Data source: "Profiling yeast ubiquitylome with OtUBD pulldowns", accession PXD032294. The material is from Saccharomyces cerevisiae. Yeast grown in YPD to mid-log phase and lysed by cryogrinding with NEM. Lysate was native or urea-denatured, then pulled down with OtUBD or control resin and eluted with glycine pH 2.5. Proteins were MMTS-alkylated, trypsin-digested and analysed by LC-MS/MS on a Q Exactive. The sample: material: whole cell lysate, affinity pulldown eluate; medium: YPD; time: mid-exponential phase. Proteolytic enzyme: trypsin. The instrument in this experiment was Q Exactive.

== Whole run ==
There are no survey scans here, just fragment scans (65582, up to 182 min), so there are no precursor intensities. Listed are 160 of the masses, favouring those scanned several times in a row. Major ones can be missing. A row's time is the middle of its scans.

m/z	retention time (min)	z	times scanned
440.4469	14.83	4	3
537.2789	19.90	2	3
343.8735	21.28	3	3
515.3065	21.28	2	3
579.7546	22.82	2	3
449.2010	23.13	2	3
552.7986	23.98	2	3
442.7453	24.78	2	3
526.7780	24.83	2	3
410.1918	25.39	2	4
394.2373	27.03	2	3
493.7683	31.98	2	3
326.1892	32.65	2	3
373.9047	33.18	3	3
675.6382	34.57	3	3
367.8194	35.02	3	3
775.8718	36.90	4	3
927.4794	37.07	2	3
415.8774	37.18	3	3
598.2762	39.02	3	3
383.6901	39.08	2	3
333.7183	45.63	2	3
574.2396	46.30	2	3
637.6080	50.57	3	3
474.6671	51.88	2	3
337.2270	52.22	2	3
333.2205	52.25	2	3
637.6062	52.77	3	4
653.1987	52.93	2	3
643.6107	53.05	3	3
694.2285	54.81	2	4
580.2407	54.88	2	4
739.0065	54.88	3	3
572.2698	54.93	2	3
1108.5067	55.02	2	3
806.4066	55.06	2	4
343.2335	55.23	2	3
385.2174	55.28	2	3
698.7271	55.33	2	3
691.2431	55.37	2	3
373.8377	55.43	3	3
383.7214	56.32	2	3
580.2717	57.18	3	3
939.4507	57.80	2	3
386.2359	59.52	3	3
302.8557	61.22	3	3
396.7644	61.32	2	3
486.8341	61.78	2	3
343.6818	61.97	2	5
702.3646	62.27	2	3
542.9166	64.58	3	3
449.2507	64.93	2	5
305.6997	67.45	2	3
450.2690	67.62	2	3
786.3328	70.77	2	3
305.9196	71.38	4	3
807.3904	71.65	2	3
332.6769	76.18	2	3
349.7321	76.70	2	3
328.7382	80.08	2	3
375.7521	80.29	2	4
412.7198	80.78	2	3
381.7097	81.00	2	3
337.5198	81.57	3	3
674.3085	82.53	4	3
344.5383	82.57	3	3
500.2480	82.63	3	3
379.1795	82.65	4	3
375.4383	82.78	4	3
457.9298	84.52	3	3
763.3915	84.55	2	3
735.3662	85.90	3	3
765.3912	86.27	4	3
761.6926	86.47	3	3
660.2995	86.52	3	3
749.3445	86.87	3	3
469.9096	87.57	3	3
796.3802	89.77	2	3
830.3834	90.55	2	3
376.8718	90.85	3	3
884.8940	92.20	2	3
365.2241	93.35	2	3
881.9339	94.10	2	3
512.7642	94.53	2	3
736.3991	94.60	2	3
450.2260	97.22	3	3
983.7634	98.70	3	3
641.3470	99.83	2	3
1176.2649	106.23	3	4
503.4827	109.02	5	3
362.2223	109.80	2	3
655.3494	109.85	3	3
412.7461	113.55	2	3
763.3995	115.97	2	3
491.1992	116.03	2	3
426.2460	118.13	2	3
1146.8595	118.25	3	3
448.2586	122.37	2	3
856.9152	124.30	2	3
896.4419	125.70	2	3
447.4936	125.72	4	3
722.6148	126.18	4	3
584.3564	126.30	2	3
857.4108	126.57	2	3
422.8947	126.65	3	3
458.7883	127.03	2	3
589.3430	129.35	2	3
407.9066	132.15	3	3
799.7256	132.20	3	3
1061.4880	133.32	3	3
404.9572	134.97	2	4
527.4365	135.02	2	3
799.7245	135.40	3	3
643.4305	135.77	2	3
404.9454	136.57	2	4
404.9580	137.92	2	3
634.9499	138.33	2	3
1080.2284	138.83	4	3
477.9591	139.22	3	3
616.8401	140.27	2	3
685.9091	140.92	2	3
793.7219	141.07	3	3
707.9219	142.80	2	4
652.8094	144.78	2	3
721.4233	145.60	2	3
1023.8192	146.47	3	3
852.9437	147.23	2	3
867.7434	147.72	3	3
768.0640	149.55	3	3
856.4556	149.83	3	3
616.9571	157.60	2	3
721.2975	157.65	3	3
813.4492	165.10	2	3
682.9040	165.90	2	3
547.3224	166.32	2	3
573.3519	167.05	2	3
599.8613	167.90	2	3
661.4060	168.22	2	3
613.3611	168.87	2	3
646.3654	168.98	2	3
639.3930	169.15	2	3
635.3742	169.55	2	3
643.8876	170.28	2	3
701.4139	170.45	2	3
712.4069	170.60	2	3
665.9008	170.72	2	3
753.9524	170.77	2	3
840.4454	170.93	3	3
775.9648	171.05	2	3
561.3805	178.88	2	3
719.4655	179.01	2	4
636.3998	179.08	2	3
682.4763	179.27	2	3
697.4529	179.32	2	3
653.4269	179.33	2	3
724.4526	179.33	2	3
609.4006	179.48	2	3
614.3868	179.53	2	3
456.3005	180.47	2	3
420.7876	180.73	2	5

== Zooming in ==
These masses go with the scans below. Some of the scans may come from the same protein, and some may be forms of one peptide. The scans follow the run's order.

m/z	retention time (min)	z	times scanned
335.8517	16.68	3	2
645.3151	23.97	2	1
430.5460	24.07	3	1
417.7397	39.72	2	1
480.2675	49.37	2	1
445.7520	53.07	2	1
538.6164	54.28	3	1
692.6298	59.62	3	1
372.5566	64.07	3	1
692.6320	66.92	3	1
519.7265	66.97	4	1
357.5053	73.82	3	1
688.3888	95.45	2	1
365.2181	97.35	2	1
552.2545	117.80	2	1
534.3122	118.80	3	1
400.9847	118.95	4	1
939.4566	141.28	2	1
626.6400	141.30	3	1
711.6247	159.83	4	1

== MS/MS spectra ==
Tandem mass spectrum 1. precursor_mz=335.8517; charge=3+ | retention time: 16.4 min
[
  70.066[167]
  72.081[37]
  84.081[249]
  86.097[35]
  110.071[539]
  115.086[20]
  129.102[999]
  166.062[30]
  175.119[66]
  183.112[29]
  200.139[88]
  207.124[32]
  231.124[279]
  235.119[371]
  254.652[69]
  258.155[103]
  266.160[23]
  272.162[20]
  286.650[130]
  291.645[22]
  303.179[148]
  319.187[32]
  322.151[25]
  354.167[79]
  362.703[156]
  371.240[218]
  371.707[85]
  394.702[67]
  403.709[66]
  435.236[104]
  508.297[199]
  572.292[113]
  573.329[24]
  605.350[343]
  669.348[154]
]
Marked peaks:
175.119 → y1
322.151 → y2
435.236 → y3
572.292 → y4
286.650 → y4++
669.348 → y5
403.709 → y6++
200.139 → b2
258.155 → y2-CH4SO
371.240 → y3-CH4SO
508.297 → y4-CH4SO
254.652 → y4-CH4SO++
605.350 → y5-CH4SO
371.707 → y6-CH4SO++
183.112 → b2-NH3
319.187 → b3-H2O
70.066 → imm. P
84.081 → imm. K-NH3
86.097 → imm. L/I
110.071 → imm. H
Candidate: AKHPHLM[+15.9949]R
Posterior probability: 99%
Protein: Elongation factor 1-gamma 2 (TEF4, P36008)

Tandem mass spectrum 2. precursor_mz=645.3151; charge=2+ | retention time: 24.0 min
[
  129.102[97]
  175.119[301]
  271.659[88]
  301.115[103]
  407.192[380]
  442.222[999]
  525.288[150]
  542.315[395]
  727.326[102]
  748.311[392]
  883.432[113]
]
Marked peaks:
175.119 → y1
542.315 → y4
883.432 → y7
442.222 → y7++
407.192 → b3
748.311 → b6
525.288 → y4-NH3
Candidate: KYDPEDPNRR
Posterior probability: 90%
Protein: Nucleolar GTP-binding protein 1 (NOG1, Q02892)

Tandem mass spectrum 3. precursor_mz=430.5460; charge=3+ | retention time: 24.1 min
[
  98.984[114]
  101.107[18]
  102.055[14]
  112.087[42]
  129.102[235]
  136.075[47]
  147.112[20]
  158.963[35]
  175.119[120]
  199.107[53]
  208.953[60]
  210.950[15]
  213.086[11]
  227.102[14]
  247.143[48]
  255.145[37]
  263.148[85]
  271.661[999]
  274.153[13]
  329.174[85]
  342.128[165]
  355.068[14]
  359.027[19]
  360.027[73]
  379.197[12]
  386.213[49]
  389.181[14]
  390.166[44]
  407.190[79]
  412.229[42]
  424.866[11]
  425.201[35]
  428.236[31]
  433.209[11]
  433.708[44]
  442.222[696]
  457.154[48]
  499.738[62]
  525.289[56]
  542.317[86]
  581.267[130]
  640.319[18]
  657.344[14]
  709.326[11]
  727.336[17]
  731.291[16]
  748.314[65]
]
The same neutral mass as scan 2, at another charge and at about the same time. The peaks in common include scan 2's b3, b6, y1, y4 and y7++.
Marked peaks:
175.119 → y1
542.317 → y4
271.661 → y4++
657.344 → y5
329.174 → y5++
442.222 → y7++
499.738 → y8++
581.267 → y9++
407.190 → b3
748.314 → b6
428.236 → y3-NH3
525.289 → y4-NH3
263.148 → y4-NH3++
640.319 → y5-NH3
433.708 → y7-NH3++
274.153 → b2-H2O
389.181 → b3-H2O
390.166 → b3-NH3
731.291 → b6-NH3
101.107 → a1
379.197 → a3
424.866 → precursor-NH3+++
199.107 → internal PE-CO
213.086 → internal DP
227.102 → internal PE
342.128 → internal DPE
457.154 → internal DPED
709.326 → internal PEDPNR
102.055 → imm. E
112.087 → imm. R-NH3
136.075 → imm. Y
Candidate: KYDPEDPNRR
Posterior probability: 99%
Protein: Nucleolar GTP-binding protein 1 (NOG1, Q02892)

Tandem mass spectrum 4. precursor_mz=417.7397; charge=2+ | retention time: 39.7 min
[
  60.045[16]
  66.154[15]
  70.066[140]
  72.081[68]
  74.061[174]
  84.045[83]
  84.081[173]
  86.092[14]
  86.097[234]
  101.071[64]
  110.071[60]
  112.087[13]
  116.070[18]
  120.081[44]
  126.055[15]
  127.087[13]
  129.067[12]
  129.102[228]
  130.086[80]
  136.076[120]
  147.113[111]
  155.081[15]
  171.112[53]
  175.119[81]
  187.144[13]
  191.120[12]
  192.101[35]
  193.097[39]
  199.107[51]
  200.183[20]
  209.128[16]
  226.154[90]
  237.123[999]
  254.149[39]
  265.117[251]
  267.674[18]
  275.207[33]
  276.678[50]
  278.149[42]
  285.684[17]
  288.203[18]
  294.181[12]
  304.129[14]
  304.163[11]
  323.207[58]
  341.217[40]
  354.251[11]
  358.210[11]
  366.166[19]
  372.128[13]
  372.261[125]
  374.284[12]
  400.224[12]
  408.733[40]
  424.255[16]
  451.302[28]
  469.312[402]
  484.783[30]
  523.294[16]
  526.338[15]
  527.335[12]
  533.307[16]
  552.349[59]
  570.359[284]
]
Marked peaks:
147.113 → y1
275.207 → y2
372.261 → y3
469.312 → y4
570.359 → y5
285.684 → y5++
265.117 → b2
366.166 → b3
129.102 → y1-H2O
130.086 → y1-NH3
354.251 → y3-H2O
451.302 → y4-H2O
552.349 → y5-H2O
276.678 → y5-H2O++
358.210 → y6-H2O++
74.061 → a1
237.123 → a2
408.733 → precursor-H2O++
171.112 → internal TP-CO
199.107 → internal TP
226.154 → internal PK
323.207 → internal PPK
424.255 → internal TPPK
70.066 → imm. P
84.081 → imm. K-NH3
136.076 → imm. Y
Candidate: TYTPPKK
Posterior probability: 98%
Protein: Elongation factor 1-gamma 2 (TEF4, P36008)

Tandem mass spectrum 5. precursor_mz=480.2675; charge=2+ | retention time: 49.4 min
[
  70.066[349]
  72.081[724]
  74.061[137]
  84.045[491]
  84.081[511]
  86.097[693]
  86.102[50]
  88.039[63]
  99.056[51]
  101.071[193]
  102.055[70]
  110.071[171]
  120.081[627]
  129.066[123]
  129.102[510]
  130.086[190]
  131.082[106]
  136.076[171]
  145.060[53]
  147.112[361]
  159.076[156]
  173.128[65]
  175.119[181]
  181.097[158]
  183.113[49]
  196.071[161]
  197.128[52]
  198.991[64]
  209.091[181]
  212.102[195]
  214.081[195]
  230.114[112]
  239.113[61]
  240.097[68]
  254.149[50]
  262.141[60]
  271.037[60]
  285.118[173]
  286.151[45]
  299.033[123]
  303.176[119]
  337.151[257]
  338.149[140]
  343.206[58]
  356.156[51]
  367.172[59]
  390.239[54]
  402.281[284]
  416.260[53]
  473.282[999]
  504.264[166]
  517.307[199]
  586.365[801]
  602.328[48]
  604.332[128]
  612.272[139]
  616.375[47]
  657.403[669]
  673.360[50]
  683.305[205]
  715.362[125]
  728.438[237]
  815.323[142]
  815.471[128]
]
Marked peaks:
175.119 → y1
303.176 → y2
416.260 → y3
473.282 → y4
586.365 → y5
657.403 → y6
728.438 → y7
815.471 → y8
145.060 → b2
286.151 → y2-NH3
214.081 → b3-H2O
285.118 → b4-H2O
356.156 → b5-H2O
212.102 → internal SAA-H2O
230.114 → internal SAA
84.045 → imm. Q-NH3
86.097 → imm. L/I
101.071 → imm. Q
Candidate: GSSAALGLQR
Posterior probability: 99%
Protein: Phosphorelay intermediate protein YPD1 (YPD1, Q07688)

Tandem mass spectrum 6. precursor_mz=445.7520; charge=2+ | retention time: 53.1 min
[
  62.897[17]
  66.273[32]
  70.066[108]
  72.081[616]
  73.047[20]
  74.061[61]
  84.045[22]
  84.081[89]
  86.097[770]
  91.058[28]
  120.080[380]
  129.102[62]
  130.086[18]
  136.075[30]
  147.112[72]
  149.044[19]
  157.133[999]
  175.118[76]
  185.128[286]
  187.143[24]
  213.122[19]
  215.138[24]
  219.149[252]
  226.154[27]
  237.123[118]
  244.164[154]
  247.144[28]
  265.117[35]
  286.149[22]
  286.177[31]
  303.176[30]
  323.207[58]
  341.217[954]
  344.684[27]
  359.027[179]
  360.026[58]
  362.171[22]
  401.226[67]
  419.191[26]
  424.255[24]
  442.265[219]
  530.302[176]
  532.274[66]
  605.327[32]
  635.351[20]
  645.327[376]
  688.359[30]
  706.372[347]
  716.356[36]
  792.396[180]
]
Marked peaks:
147.112 → y1
244.164 → y2
341.217 → y3
442.265 → y4
605.327 → y5
706.372 → y6
185.128 → b2
286.177 → b3
129.102 → y1-H2O
130.086 → y1-NH3
226.154 → y2-H2O
323.207 → y3-H2O
424.255 → y4-H2O
213.122 → y4-NH3++
688.359 → y6-H2O
344.684 → y6-H2O++
401.226 → y7-H2O++
532.274 → b5-H2O
157.133 → a2
187.143 → internal LT-CO
215.138 → internal LT
237.123 → internal TY-CO
265.117 → internal TY
362.171 → internal YTP
70.066 → imm. P
74.061 → imm. T
84.081 → imm. K-NH3
86.097 → imm. L/I
136.075 → imm. Y
Candidate: ALTYTPPK
Posterior probability: 99%
Protein: Elongation factor 1-gamma 2 (TEF4, P36008)

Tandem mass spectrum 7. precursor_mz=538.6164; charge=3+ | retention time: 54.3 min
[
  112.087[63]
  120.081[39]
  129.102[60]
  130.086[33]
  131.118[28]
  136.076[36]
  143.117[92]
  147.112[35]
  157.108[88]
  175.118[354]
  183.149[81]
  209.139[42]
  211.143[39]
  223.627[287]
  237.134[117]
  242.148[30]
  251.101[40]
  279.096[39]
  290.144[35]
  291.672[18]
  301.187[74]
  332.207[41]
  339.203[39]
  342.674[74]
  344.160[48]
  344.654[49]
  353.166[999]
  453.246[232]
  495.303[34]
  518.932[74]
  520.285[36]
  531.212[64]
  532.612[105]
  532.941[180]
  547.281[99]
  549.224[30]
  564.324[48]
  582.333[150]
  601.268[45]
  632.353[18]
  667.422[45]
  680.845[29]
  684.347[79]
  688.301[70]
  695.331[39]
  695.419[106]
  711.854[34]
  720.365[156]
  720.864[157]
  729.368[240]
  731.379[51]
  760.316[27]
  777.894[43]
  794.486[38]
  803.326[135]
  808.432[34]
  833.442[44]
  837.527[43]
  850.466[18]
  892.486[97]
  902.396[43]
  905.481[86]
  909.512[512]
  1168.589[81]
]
Marked peaks:
175.118 → y1
290.144 → y2
223.627 → y3++
353.166 → y6++
680.845 → y12++
729.368 → y13++
495.303 → b4
582.333 → b5
291.672 → b5++
695.419 → b6
794.486 → b7
909.512 → b8
1168.589 → b11
720.365 → b13++
157.108 → y1-H2O
601.268 → y5-NH3
688.301 → y6-NH3
344.160 → y6-H2O++
344.654 → y6-NH3++
803.326 → y7-NH3
902.396 → y8-NH3
237.134 → b2-NH3
564.324 → b5-H2O
892.486 → b8-NH3
711.854 → b13-NH3++
667.422 → a6
532.612 → precursor-H2O+++
532.941 → precursor-NH3+++
183.149 → internal PL-CO
211.143 → internal PL
242.148 → internal LQ
339.203 → internal PLQ
112.087 → imm. R-NH3
720.864 → b13++ M+1
Candidate: RPLQSLVDSGDRDR
Posterior probability: 99%
Protein: t-SNARE VTI1 (VTI1, Q04338)

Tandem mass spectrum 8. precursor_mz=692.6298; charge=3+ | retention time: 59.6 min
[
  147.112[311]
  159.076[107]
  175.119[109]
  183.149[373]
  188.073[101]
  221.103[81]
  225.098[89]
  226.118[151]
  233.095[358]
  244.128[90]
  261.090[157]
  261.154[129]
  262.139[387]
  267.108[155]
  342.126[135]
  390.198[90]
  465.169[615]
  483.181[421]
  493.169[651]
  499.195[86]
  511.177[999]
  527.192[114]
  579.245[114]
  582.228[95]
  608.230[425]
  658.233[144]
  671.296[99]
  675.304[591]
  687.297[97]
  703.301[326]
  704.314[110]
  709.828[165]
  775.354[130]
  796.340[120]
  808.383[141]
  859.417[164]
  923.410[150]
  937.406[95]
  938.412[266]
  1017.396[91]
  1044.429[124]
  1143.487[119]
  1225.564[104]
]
Marked peaks:
147.112 → y1
262.139 → y2
390.198 → y3
808.383 → y7
923.410 → y8
709.828 → y13++
775.354 → y14++
261.090 → b2
527.192 → b4
658.233 → b5
244.128 → y2-H2O
859.417 → y8-CH4SO
233.095 → a2
499.195 → a4
671.296 → precursor-CH4SO+++
Candidate: MEEHMSTLGHDM[+15.9949]SALQDK
Posterior probability: 90%
Protein: Nucleolar GTP-binding protein 1 (NOG1, Q02892)

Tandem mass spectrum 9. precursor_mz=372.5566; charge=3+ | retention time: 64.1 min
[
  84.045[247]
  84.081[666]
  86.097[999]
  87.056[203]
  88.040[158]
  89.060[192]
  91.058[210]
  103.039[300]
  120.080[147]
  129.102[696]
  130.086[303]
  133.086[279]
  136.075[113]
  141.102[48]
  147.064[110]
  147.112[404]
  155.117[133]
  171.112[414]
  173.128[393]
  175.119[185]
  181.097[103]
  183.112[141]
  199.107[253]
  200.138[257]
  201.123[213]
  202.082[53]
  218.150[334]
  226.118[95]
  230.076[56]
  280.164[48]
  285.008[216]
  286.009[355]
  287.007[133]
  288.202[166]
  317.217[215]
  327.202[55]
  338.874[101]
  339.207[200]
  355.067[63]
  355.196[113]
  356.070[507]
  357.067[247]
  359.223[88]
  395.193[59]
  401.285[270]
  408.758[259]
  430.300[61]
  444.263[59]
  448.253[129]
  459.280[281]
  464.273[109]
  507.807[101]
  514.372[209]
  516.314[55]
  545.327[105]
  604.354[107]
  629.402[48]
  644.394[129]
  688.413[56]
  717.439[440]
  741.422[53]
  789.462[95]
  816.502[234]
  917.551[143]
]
Marked peaks:
147.112 → y1
448.253 → y4
604.354 → y5
717.439 → y6
359.223 → y6++
816.502 → y7
408.758 → y7++
917.551 → y8
459.280 → y8++
507.807 → y9++
338.874 → y9+++
199.107 → b2
129.102 → y1-H2O
130.086 → y1-NH3
181.097 → b2-H2O
171.112 → a2
84.081 → imm. K-NH3
86.097 → imm. L/I
120.080 → imm. F
Candidate: TPTVIRPGFK
Posterior probability: 99%
Protein: Nucleolar GTP-binding protein 1 (NOG1, Q02892)

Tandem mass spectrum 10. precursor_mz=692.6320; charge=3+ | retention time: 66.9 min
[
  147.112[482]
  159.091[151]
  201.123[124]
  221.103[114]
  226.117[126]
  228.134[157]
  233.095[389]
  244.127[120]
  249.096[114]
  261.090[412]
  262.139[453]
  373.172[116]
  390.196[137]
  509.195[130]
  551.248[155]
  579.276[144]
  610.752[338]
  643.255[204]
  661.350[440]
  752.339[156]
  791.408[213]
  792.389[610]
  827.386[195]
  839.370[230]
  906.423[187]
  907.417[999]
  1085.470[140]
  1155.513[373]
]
The same precursor as scan 8, but 7 min later. A modification may sit on another residue here, which would move the fragments between the two sites. Recurring here: scan 8's b2, y1, y2 and y3.
Marked peaks:
147.112 → y1
262.139 → y2
390.196 → y3
661.350 → y6
792.389 → y7
907.417 → y8
551.248 → y10++
261.090 → b2
244.127 → y2-H2O
373.172 → y3-NH3
233.095 → a2
Candidate: MEEHM[+15.9949]STLGHDMSALQDK
Posterior probability: 85%
Protein: Nucleolar GTP-binding protein 1 (NOG1, Q02892)

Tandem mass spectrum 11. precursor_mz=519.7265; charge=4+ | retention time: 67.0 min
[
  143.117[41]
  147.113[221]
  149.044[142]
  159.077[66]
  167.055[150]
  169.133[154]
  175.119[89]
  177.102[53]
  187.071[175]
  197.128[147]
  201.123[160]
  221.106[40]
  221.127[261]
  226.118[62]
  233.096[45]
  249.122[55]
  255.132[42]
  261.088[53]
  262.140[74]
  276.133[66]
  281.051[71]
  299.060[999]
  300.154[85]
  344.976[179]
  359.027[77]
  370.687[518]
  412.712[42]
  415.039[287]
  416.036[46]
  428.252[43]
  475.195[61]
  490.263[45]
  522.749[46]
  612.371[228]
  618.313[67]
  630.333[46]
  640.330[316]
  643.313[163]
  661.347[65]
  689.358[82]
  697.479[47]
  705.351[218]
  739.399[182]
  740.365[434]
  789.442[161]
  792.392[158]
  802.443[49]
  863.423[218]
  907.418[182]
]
Same neutral mass as scan 10, at another charge and at about the same time. Shared peaks include scan 10's b2, y1, y2, y6, y7 and y8.
Marked peaks:
147.113 → y1
262.140 → y2
661.347 → y6
792.392 → y7
907.418 → y8
522.749 → y9++
261.088 → b2
233.096 → a2
Candidate: MEEHM[+15.9949]STLGHDMSALQDK
Posterior probability: 80%
Also possible: M[+15.9949]EEHMSTLGHDMSALQDK, probability 10%
Positional isomers that this scan does not fully resolve.
Protein: Nucleolar GTP-binding protein 1 (NOG1, Q02892)

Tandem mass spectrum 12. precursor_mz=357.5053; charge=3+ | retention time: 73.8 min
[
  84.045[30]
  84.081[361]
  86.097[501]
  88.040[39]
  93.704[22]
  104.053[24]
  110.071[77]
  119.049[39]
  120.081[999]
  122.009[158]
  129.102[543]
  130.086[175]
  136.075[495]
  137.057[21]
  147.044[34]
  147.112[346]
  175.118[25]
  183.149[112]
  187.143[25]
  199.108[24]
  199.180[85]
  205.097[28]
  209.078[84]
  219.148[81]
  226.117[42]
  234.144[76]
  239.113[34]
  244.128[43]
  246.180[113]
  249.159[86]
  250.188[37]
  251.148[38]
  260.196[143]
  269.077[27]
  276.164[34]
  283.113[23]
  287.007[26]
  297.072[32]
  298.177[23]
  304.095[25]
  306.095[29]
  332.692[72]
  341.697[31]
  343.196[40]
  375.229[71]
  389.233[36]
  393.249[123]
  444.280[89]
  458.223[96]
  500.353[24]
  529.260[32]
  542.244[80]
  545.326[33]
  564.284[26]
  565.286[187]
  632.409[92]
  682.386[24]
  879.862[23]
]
Marked peaks:
147.112 → y1
246.180 → y2
393.249 → y3
542.244 → y4
244.128 → b2
343.196 → b3
458.223 → b4
529.260 → b5
129.102 → y1-H2O
130.086 → y1-NH3
226.117 → b2-H2O
84.081 → imm. K-NH3
88.040 → imm. D
120.081 → imm. F
Candidate: KDVDAC[+45.9877]FVK
Posterior probability: 99%
Protein: Elongation factor 1-gamma 2 (TEF4, P36008)

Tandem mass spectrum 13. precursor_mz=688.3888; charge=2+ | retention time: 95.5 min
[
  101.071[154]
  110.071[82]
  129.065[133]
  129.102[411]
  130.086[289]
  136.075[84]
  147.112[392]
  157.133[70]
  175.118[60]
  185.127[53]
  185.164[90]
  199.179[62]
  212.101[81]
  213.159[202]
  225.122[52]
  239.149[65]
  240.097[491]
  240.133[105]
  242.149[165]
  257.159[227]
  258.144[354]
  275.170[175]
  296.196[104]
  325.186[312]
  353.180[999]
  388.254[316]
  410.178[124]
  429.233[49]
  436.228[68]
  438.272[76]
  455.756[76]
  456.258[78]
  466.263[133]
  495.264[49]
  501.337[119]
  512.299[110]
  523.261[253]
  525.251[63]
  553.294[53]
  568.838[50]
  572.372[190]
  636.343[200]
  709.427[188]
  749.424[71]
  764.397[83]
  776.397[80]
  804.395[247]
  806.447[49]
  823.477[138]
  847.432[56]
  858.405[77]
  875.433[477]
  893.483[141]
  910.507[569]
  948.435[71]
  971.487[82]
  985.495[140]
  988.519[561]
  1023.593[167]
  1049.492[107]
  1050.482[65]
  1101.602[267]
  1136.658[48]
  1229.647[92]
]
Marked peaks:
147.112 → y1
275.170 → y2
388.254 → y3
501.337 → y4
572.372 → y5
709.427 → y6
823.477 → y7
910.507 → y8
455.756 → y8++
1023.593 → y9
512.299 → y9++
1136.658 → y10
568.838 → y10++
240.097 → b2
353.180 → b3
466.263 → b4
553.294 → b5
804.395 → b7
875.433 → b8
988.519 → b9
1101.602 → b10
1229.647 → b11
129.102 → y1-H2O
130.086 → y1-NH3
257.159 → y2-H2O
258.144 → y2-NH3
806.447 → y7-NH3
893.483 → y8-NH3
858.405 → b8-NH3
971.487 → b9-NH3
212.101 → a2
325.186 → a3
438.272 → a4
776.397 → a7
157.133 → internal AI-CO
185.127 → internal AI
242.149 → internal QL
410.178 → internal SNHA
436.228 → internal NHAI
101.071 → imm. Q
110.071 → imm. H
456.258 → y8++ M+1
Candidate: [-17.0265]-QQLLSNHAILQK
Posterior probability: 99%
Protein: t-SNARE VTI1 (VTI1, Q04338)

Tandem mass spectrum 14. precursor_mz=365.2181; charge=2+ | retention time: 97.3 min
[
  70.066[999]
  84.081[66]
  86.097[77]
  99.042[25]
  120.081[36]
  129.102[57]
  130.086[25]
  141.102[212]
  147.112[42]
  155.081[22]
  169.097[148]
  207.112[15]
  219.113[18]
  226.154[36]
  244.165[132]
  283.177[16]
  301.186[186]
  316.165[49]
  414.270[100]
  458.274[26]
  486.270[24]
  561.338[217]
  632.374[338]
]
Marked peaks:
147.112 → y1
244.165 → y2
301.186 → y3
414.270 → y4
561.338 → y5
632.374 → y6
169.097 → b2
316.165 → b3
486.270 → b5
129.102 → y1-H2O
130.086 → y1-NH3
226.154 → y2-H2O
283.177 → y3-H2O
141.102 → a2
458.274 → a5
155.081 → internal GP
219.113 → internal AF
70.066 → imm. P
84.081 → imm. K-NH3
86.097 → imm. L/I
120.081 → imm. F
Candidate: PAFLGPK
Posterior probability: 99%
Protein: Elongation factor 1-gamma 2 (TEF4, P36008)

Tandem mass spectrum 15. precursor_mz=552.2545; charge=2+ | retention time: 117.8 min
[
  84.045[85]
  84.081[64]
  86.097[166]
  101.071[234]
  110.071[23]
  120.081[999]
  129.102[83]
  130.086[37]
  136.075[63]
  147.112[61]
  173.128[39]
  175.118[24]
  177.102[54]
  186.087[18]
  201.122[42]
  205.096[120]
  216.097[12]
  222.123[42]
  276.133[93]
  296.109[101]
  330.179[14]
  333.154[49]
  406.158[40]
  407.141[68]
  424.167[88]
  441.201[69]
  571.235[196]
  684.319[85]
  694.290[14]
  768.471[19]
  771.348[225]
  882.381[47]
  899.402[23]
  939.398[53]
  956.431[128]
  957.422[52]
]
Marked peaks:
147.112 → y1
296.109 → y2
424.167 → y3
571.235 → y4
684.319 → y5
771.348 → y6
899.402 → y7
956.431 → y8
205.096 → b2
333.154 → b3
129.102 → y1-H2O
130.086 → y1-NH3
406.158 → y3-H2O
407.141 → y3-NH3
882.381 → y7-NH3
441.201 → y7-H2O++
177.102 → a2
173.128 → internal SL-CO
186.087 → internal GQ
201.122 → internal SL
216.097 → internal QS
276.133 → internal FQ
84.045 → imm. Q-NH3
84.081 → imm. K-NH3
86.097 → imm. L/I
101.071 → imm. Q
120.081 → imm. F
Candidate: FGQSLFQC[+45.9877]K
Posterior probability: 99%
Protein: Nucleolar GTP-binding protein 1 (NOG1, Q02892)

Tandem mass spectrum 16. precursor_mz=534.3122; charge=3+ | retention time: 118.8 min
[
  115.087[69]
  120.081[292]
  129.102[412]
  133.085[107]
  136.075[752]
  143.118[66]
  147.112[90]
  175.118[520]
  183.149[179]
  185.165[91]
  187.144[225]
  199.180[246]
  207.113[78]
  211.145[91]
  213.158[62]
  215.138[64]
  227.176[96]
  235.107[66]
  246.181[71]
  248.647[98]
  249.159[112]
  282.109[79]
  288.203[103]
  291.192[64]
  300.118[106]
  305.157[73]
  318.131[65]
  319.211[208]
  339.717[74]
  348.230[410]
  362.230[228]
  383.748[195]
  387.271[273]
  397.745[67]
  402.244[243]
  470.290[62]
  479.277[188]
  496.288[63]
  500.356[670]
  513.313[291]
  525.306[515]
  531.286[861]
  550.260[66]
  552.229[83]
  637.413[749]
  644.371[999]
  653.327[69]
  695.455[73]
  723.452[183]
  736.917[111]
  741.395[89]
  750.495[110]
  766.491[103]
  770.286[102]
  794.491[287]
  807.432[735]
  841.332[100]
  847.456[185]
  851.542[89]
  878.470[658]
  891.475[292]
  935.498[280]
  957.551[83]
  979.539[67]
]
Marked peaks:
175.118 → y1
402.244 → y3
531.286 → y4
644.371 → y5
807.432 → y6
878.470 → y7
496.288 → y8++
736.917 → y12++
513.313 → b4
723.452 → b6
362.230 → b6++
794.491 → b7
397.745 → b7++
957.551 → b8
479.277 → b8++
248.647 → b4-NH3++
695.455 → a6
766.491 → a7
183.149 → internal PL-CO
207.113 → internal AY-CO
211.145 → internal PL
235.107 → internal AY
136.075 → imm. Y
Candidate: KLRDPLAYLEQVR
Posterior probability: 99%
Protein: Nucleolar GTP-binding protein 1 (NOG1, Q02892)

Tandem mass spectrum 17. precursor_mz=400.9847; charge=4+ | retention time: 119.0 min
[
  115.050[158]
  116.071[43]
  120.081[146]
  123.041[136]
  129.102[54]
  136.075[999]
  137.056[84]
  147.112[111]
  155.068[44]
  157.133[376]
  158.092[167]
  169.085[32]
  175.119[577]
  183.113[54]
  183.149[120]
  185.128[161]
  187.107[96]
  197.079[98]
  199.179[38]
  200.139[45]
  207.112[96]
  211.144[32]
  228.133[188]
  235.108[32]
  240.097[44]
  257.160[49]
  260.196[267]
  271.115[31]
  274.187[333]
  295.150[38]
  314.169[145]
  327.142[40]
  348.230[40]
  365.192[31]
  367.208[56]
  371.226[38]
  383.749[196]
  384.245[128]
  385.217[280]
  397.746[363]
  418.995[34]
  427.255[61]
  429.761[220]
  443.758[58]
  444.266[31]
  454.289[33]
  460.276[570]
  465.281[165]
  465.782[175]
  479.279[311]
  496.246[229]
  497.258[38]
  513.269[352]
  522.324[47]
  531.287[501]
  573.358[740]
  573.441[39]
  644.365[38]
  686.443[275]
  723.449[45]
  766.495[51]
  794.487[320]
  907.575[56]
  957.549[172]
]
Same neutral mass as scan 16, at another charge and at about the same time. Shared peaks include that scan's b6, b7, b7++, b8, b8++, y1, y4 and y5.
Marked peaks:
175.119 → y1
274.187 → y2
531.287 → y4
644.365 → y5
257.160 → b4++
723.449 → b6
794.487 → b7
397.746 → b7++
957.549 → b8
479.279 → b8++
158.092 → y1-NH3
385.217 → y3-NH3
766.495 → a7
157.133 → internal LA-CO
183.149 → internal PL-CO
185.128 → internal LA
200.139 → internal QV-CO
207.112 → internal AY-CO
211.144 → internal PL
228.133 → internal QV
235.108 → internal AY
136.075 → imm. Y
Candidate: KLRDPLAYLEQVR
Posterior probability: 99%
Protein: Nucleolar GTP-binding protein 1 (NOG1, Q02892)

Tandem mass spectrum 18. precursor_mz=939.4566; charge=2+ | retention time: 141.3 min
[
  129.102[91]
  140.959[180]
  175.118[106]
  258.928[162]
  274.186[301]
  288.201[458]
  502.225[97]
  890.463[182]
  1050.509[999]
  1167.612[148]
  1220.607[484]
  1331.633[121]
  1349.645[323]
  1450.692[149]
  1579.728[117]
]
Marked peaks:
175.118 → y1
288.201 → y2
1050.509 → y9
1220.607 → y11
1349.645 → y12
1450.692 → y13
1579.728 → y14
1331.633 → y12-H2O
Candidate: IANETEGIGSQIMMDLR
Posterior probability: 90%
Protein: t-SNARE VTI1 (VTI1, Q04338)

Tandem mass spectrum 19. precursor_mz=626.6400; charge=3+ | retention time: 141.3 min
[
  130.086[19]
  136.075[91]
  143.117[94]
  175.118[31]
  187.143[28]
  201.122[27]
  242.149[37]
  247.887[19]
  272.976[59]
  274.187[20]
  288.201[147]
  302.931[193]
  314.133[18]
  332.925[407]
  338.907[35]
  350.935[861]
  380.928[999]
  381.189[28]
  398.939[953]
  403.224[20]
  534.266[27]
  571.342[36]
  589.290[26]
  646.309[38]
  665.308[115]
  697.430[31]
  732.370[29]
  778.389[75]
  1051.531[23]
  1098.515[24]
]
Marked peaks:
175.118 → y1
288.201 → y2
403.224 → y3
534.266 → y4
665.308 → y5
778.389 → y6
381.189 → y6-NH3++
Candidate: IANETEGIGSQIMMDLR
Posterior probability: 90%
Protein: t-SNARE VTI1 (VTI1, Q04338)

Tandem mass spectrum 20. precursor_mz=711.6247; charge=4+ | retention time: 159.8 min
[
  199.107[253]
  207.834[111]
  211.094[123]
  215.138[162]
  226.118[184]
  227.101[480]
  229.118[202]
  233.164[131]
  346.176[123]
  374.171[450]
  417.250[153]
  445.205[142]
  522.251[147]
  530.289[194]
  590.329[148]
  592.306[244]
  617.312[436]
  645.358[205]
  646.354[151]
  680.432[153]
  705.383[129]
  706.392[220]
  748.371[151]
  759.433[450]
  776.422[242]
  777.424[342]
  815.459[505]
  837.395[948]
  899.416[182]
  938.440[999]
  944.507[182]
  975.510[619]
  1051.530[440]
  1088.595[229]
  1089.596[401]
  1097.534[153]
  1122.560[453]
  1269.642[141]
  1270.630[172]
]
Marked peaks:
530.289 → y4
617.312 → y5
837.395 → y7
938.440 → y8
1051.530 → y9
1122.560 → y10
1269.642 → y11
748.371 → y13++
522.251 → b5
975.510 → b9
1088.595 → b10
944.507 → b17-H2O++
199.107 → internal PE-CO
215.138 → internal LT
227.101 → internal PE
229.118 → internal DI
374.171 → internal FPE
445.205 → internal PEFA
Candidate: SATYVKPDIILFPEFALTGYSFHAR
Posterior probability: 90%
Protein: Protein N-terminal amidase (NTA1, P40354)

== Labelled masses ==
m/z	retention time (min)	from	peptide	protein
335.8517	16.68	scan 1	AKHPHLM[+15.9949]R	TEF4
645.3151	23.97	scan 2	KYDPEDPNRR	NOG1
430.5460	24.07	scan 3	KYDPEDPNRR	NOG1
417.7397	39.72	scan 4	TYTPPKK	TEF4
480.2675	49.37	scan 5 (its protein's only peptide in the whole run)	GSSAALGLQR	YPD1 (rests on one peptide)
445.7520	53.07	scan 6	ALTYTPPK	TEF4
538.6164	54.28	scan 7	RPLQSLVDSGDRDR	VTI1
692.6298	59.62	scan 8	MEEHMSTLGHDM[+15.9949]SALQDK	NOG1
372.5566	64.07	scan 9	TPTVIRPGFK	NOG1
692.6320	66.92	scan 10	MEEHM[+15.9949]STLGHDMSALQDK	NOG1
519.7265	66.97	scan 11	MEEHM[+15.9949]STLGHDMSALQDK (site uncertain)	NOG1
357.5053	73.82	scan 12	KDVDAC[+45.9877]FVK	TEF4
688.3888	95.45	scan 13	[-17.0265]-QQLLSNHAILQK	VTI1
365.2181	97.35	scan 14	PAFLGPK	TEF4
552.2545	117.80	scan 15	FGQSLFQC[+45.9877]K	NOG1
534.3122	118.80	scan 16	KLRDPLAYLEQVR	NOG1
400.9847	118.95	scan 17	KLRDPLAYLEQVR	NOG1
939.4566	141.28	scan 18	IANETEGIGSQIMMDLR	VTI1
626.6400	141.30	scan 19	IANETEGIGSQIMMDLR	VTI1
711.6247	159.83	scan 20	SATYVKPDIILFPEFALTGYSFHAR	NTA1

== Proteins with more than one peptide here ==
- Scans 1, 4, 6, 12 and 14: 5 peptides of Elongation factor 1-gamma 2 (TEF4, P36008). These scans cover residues 49-55, 124-132, 180-187 and 211-219 of its 412 residues.
- Scans 2, 3, 8, 9, 10, 11, 15, 16 and 17: 5 peptides of Nucleolar GTP-binding protein 1 (NOG1, Q02892). These scans cover residues 29-38, 118-126, 142-154, 387-396 and 531-548 of its 647 residues.
- Scans 7, 13, 18 and 19: 3 peptides of t-SNARE VTI1 (VTI1, Q04338). These scans cover residues 89-102, 118-129 and 140-156 of its 217 residues.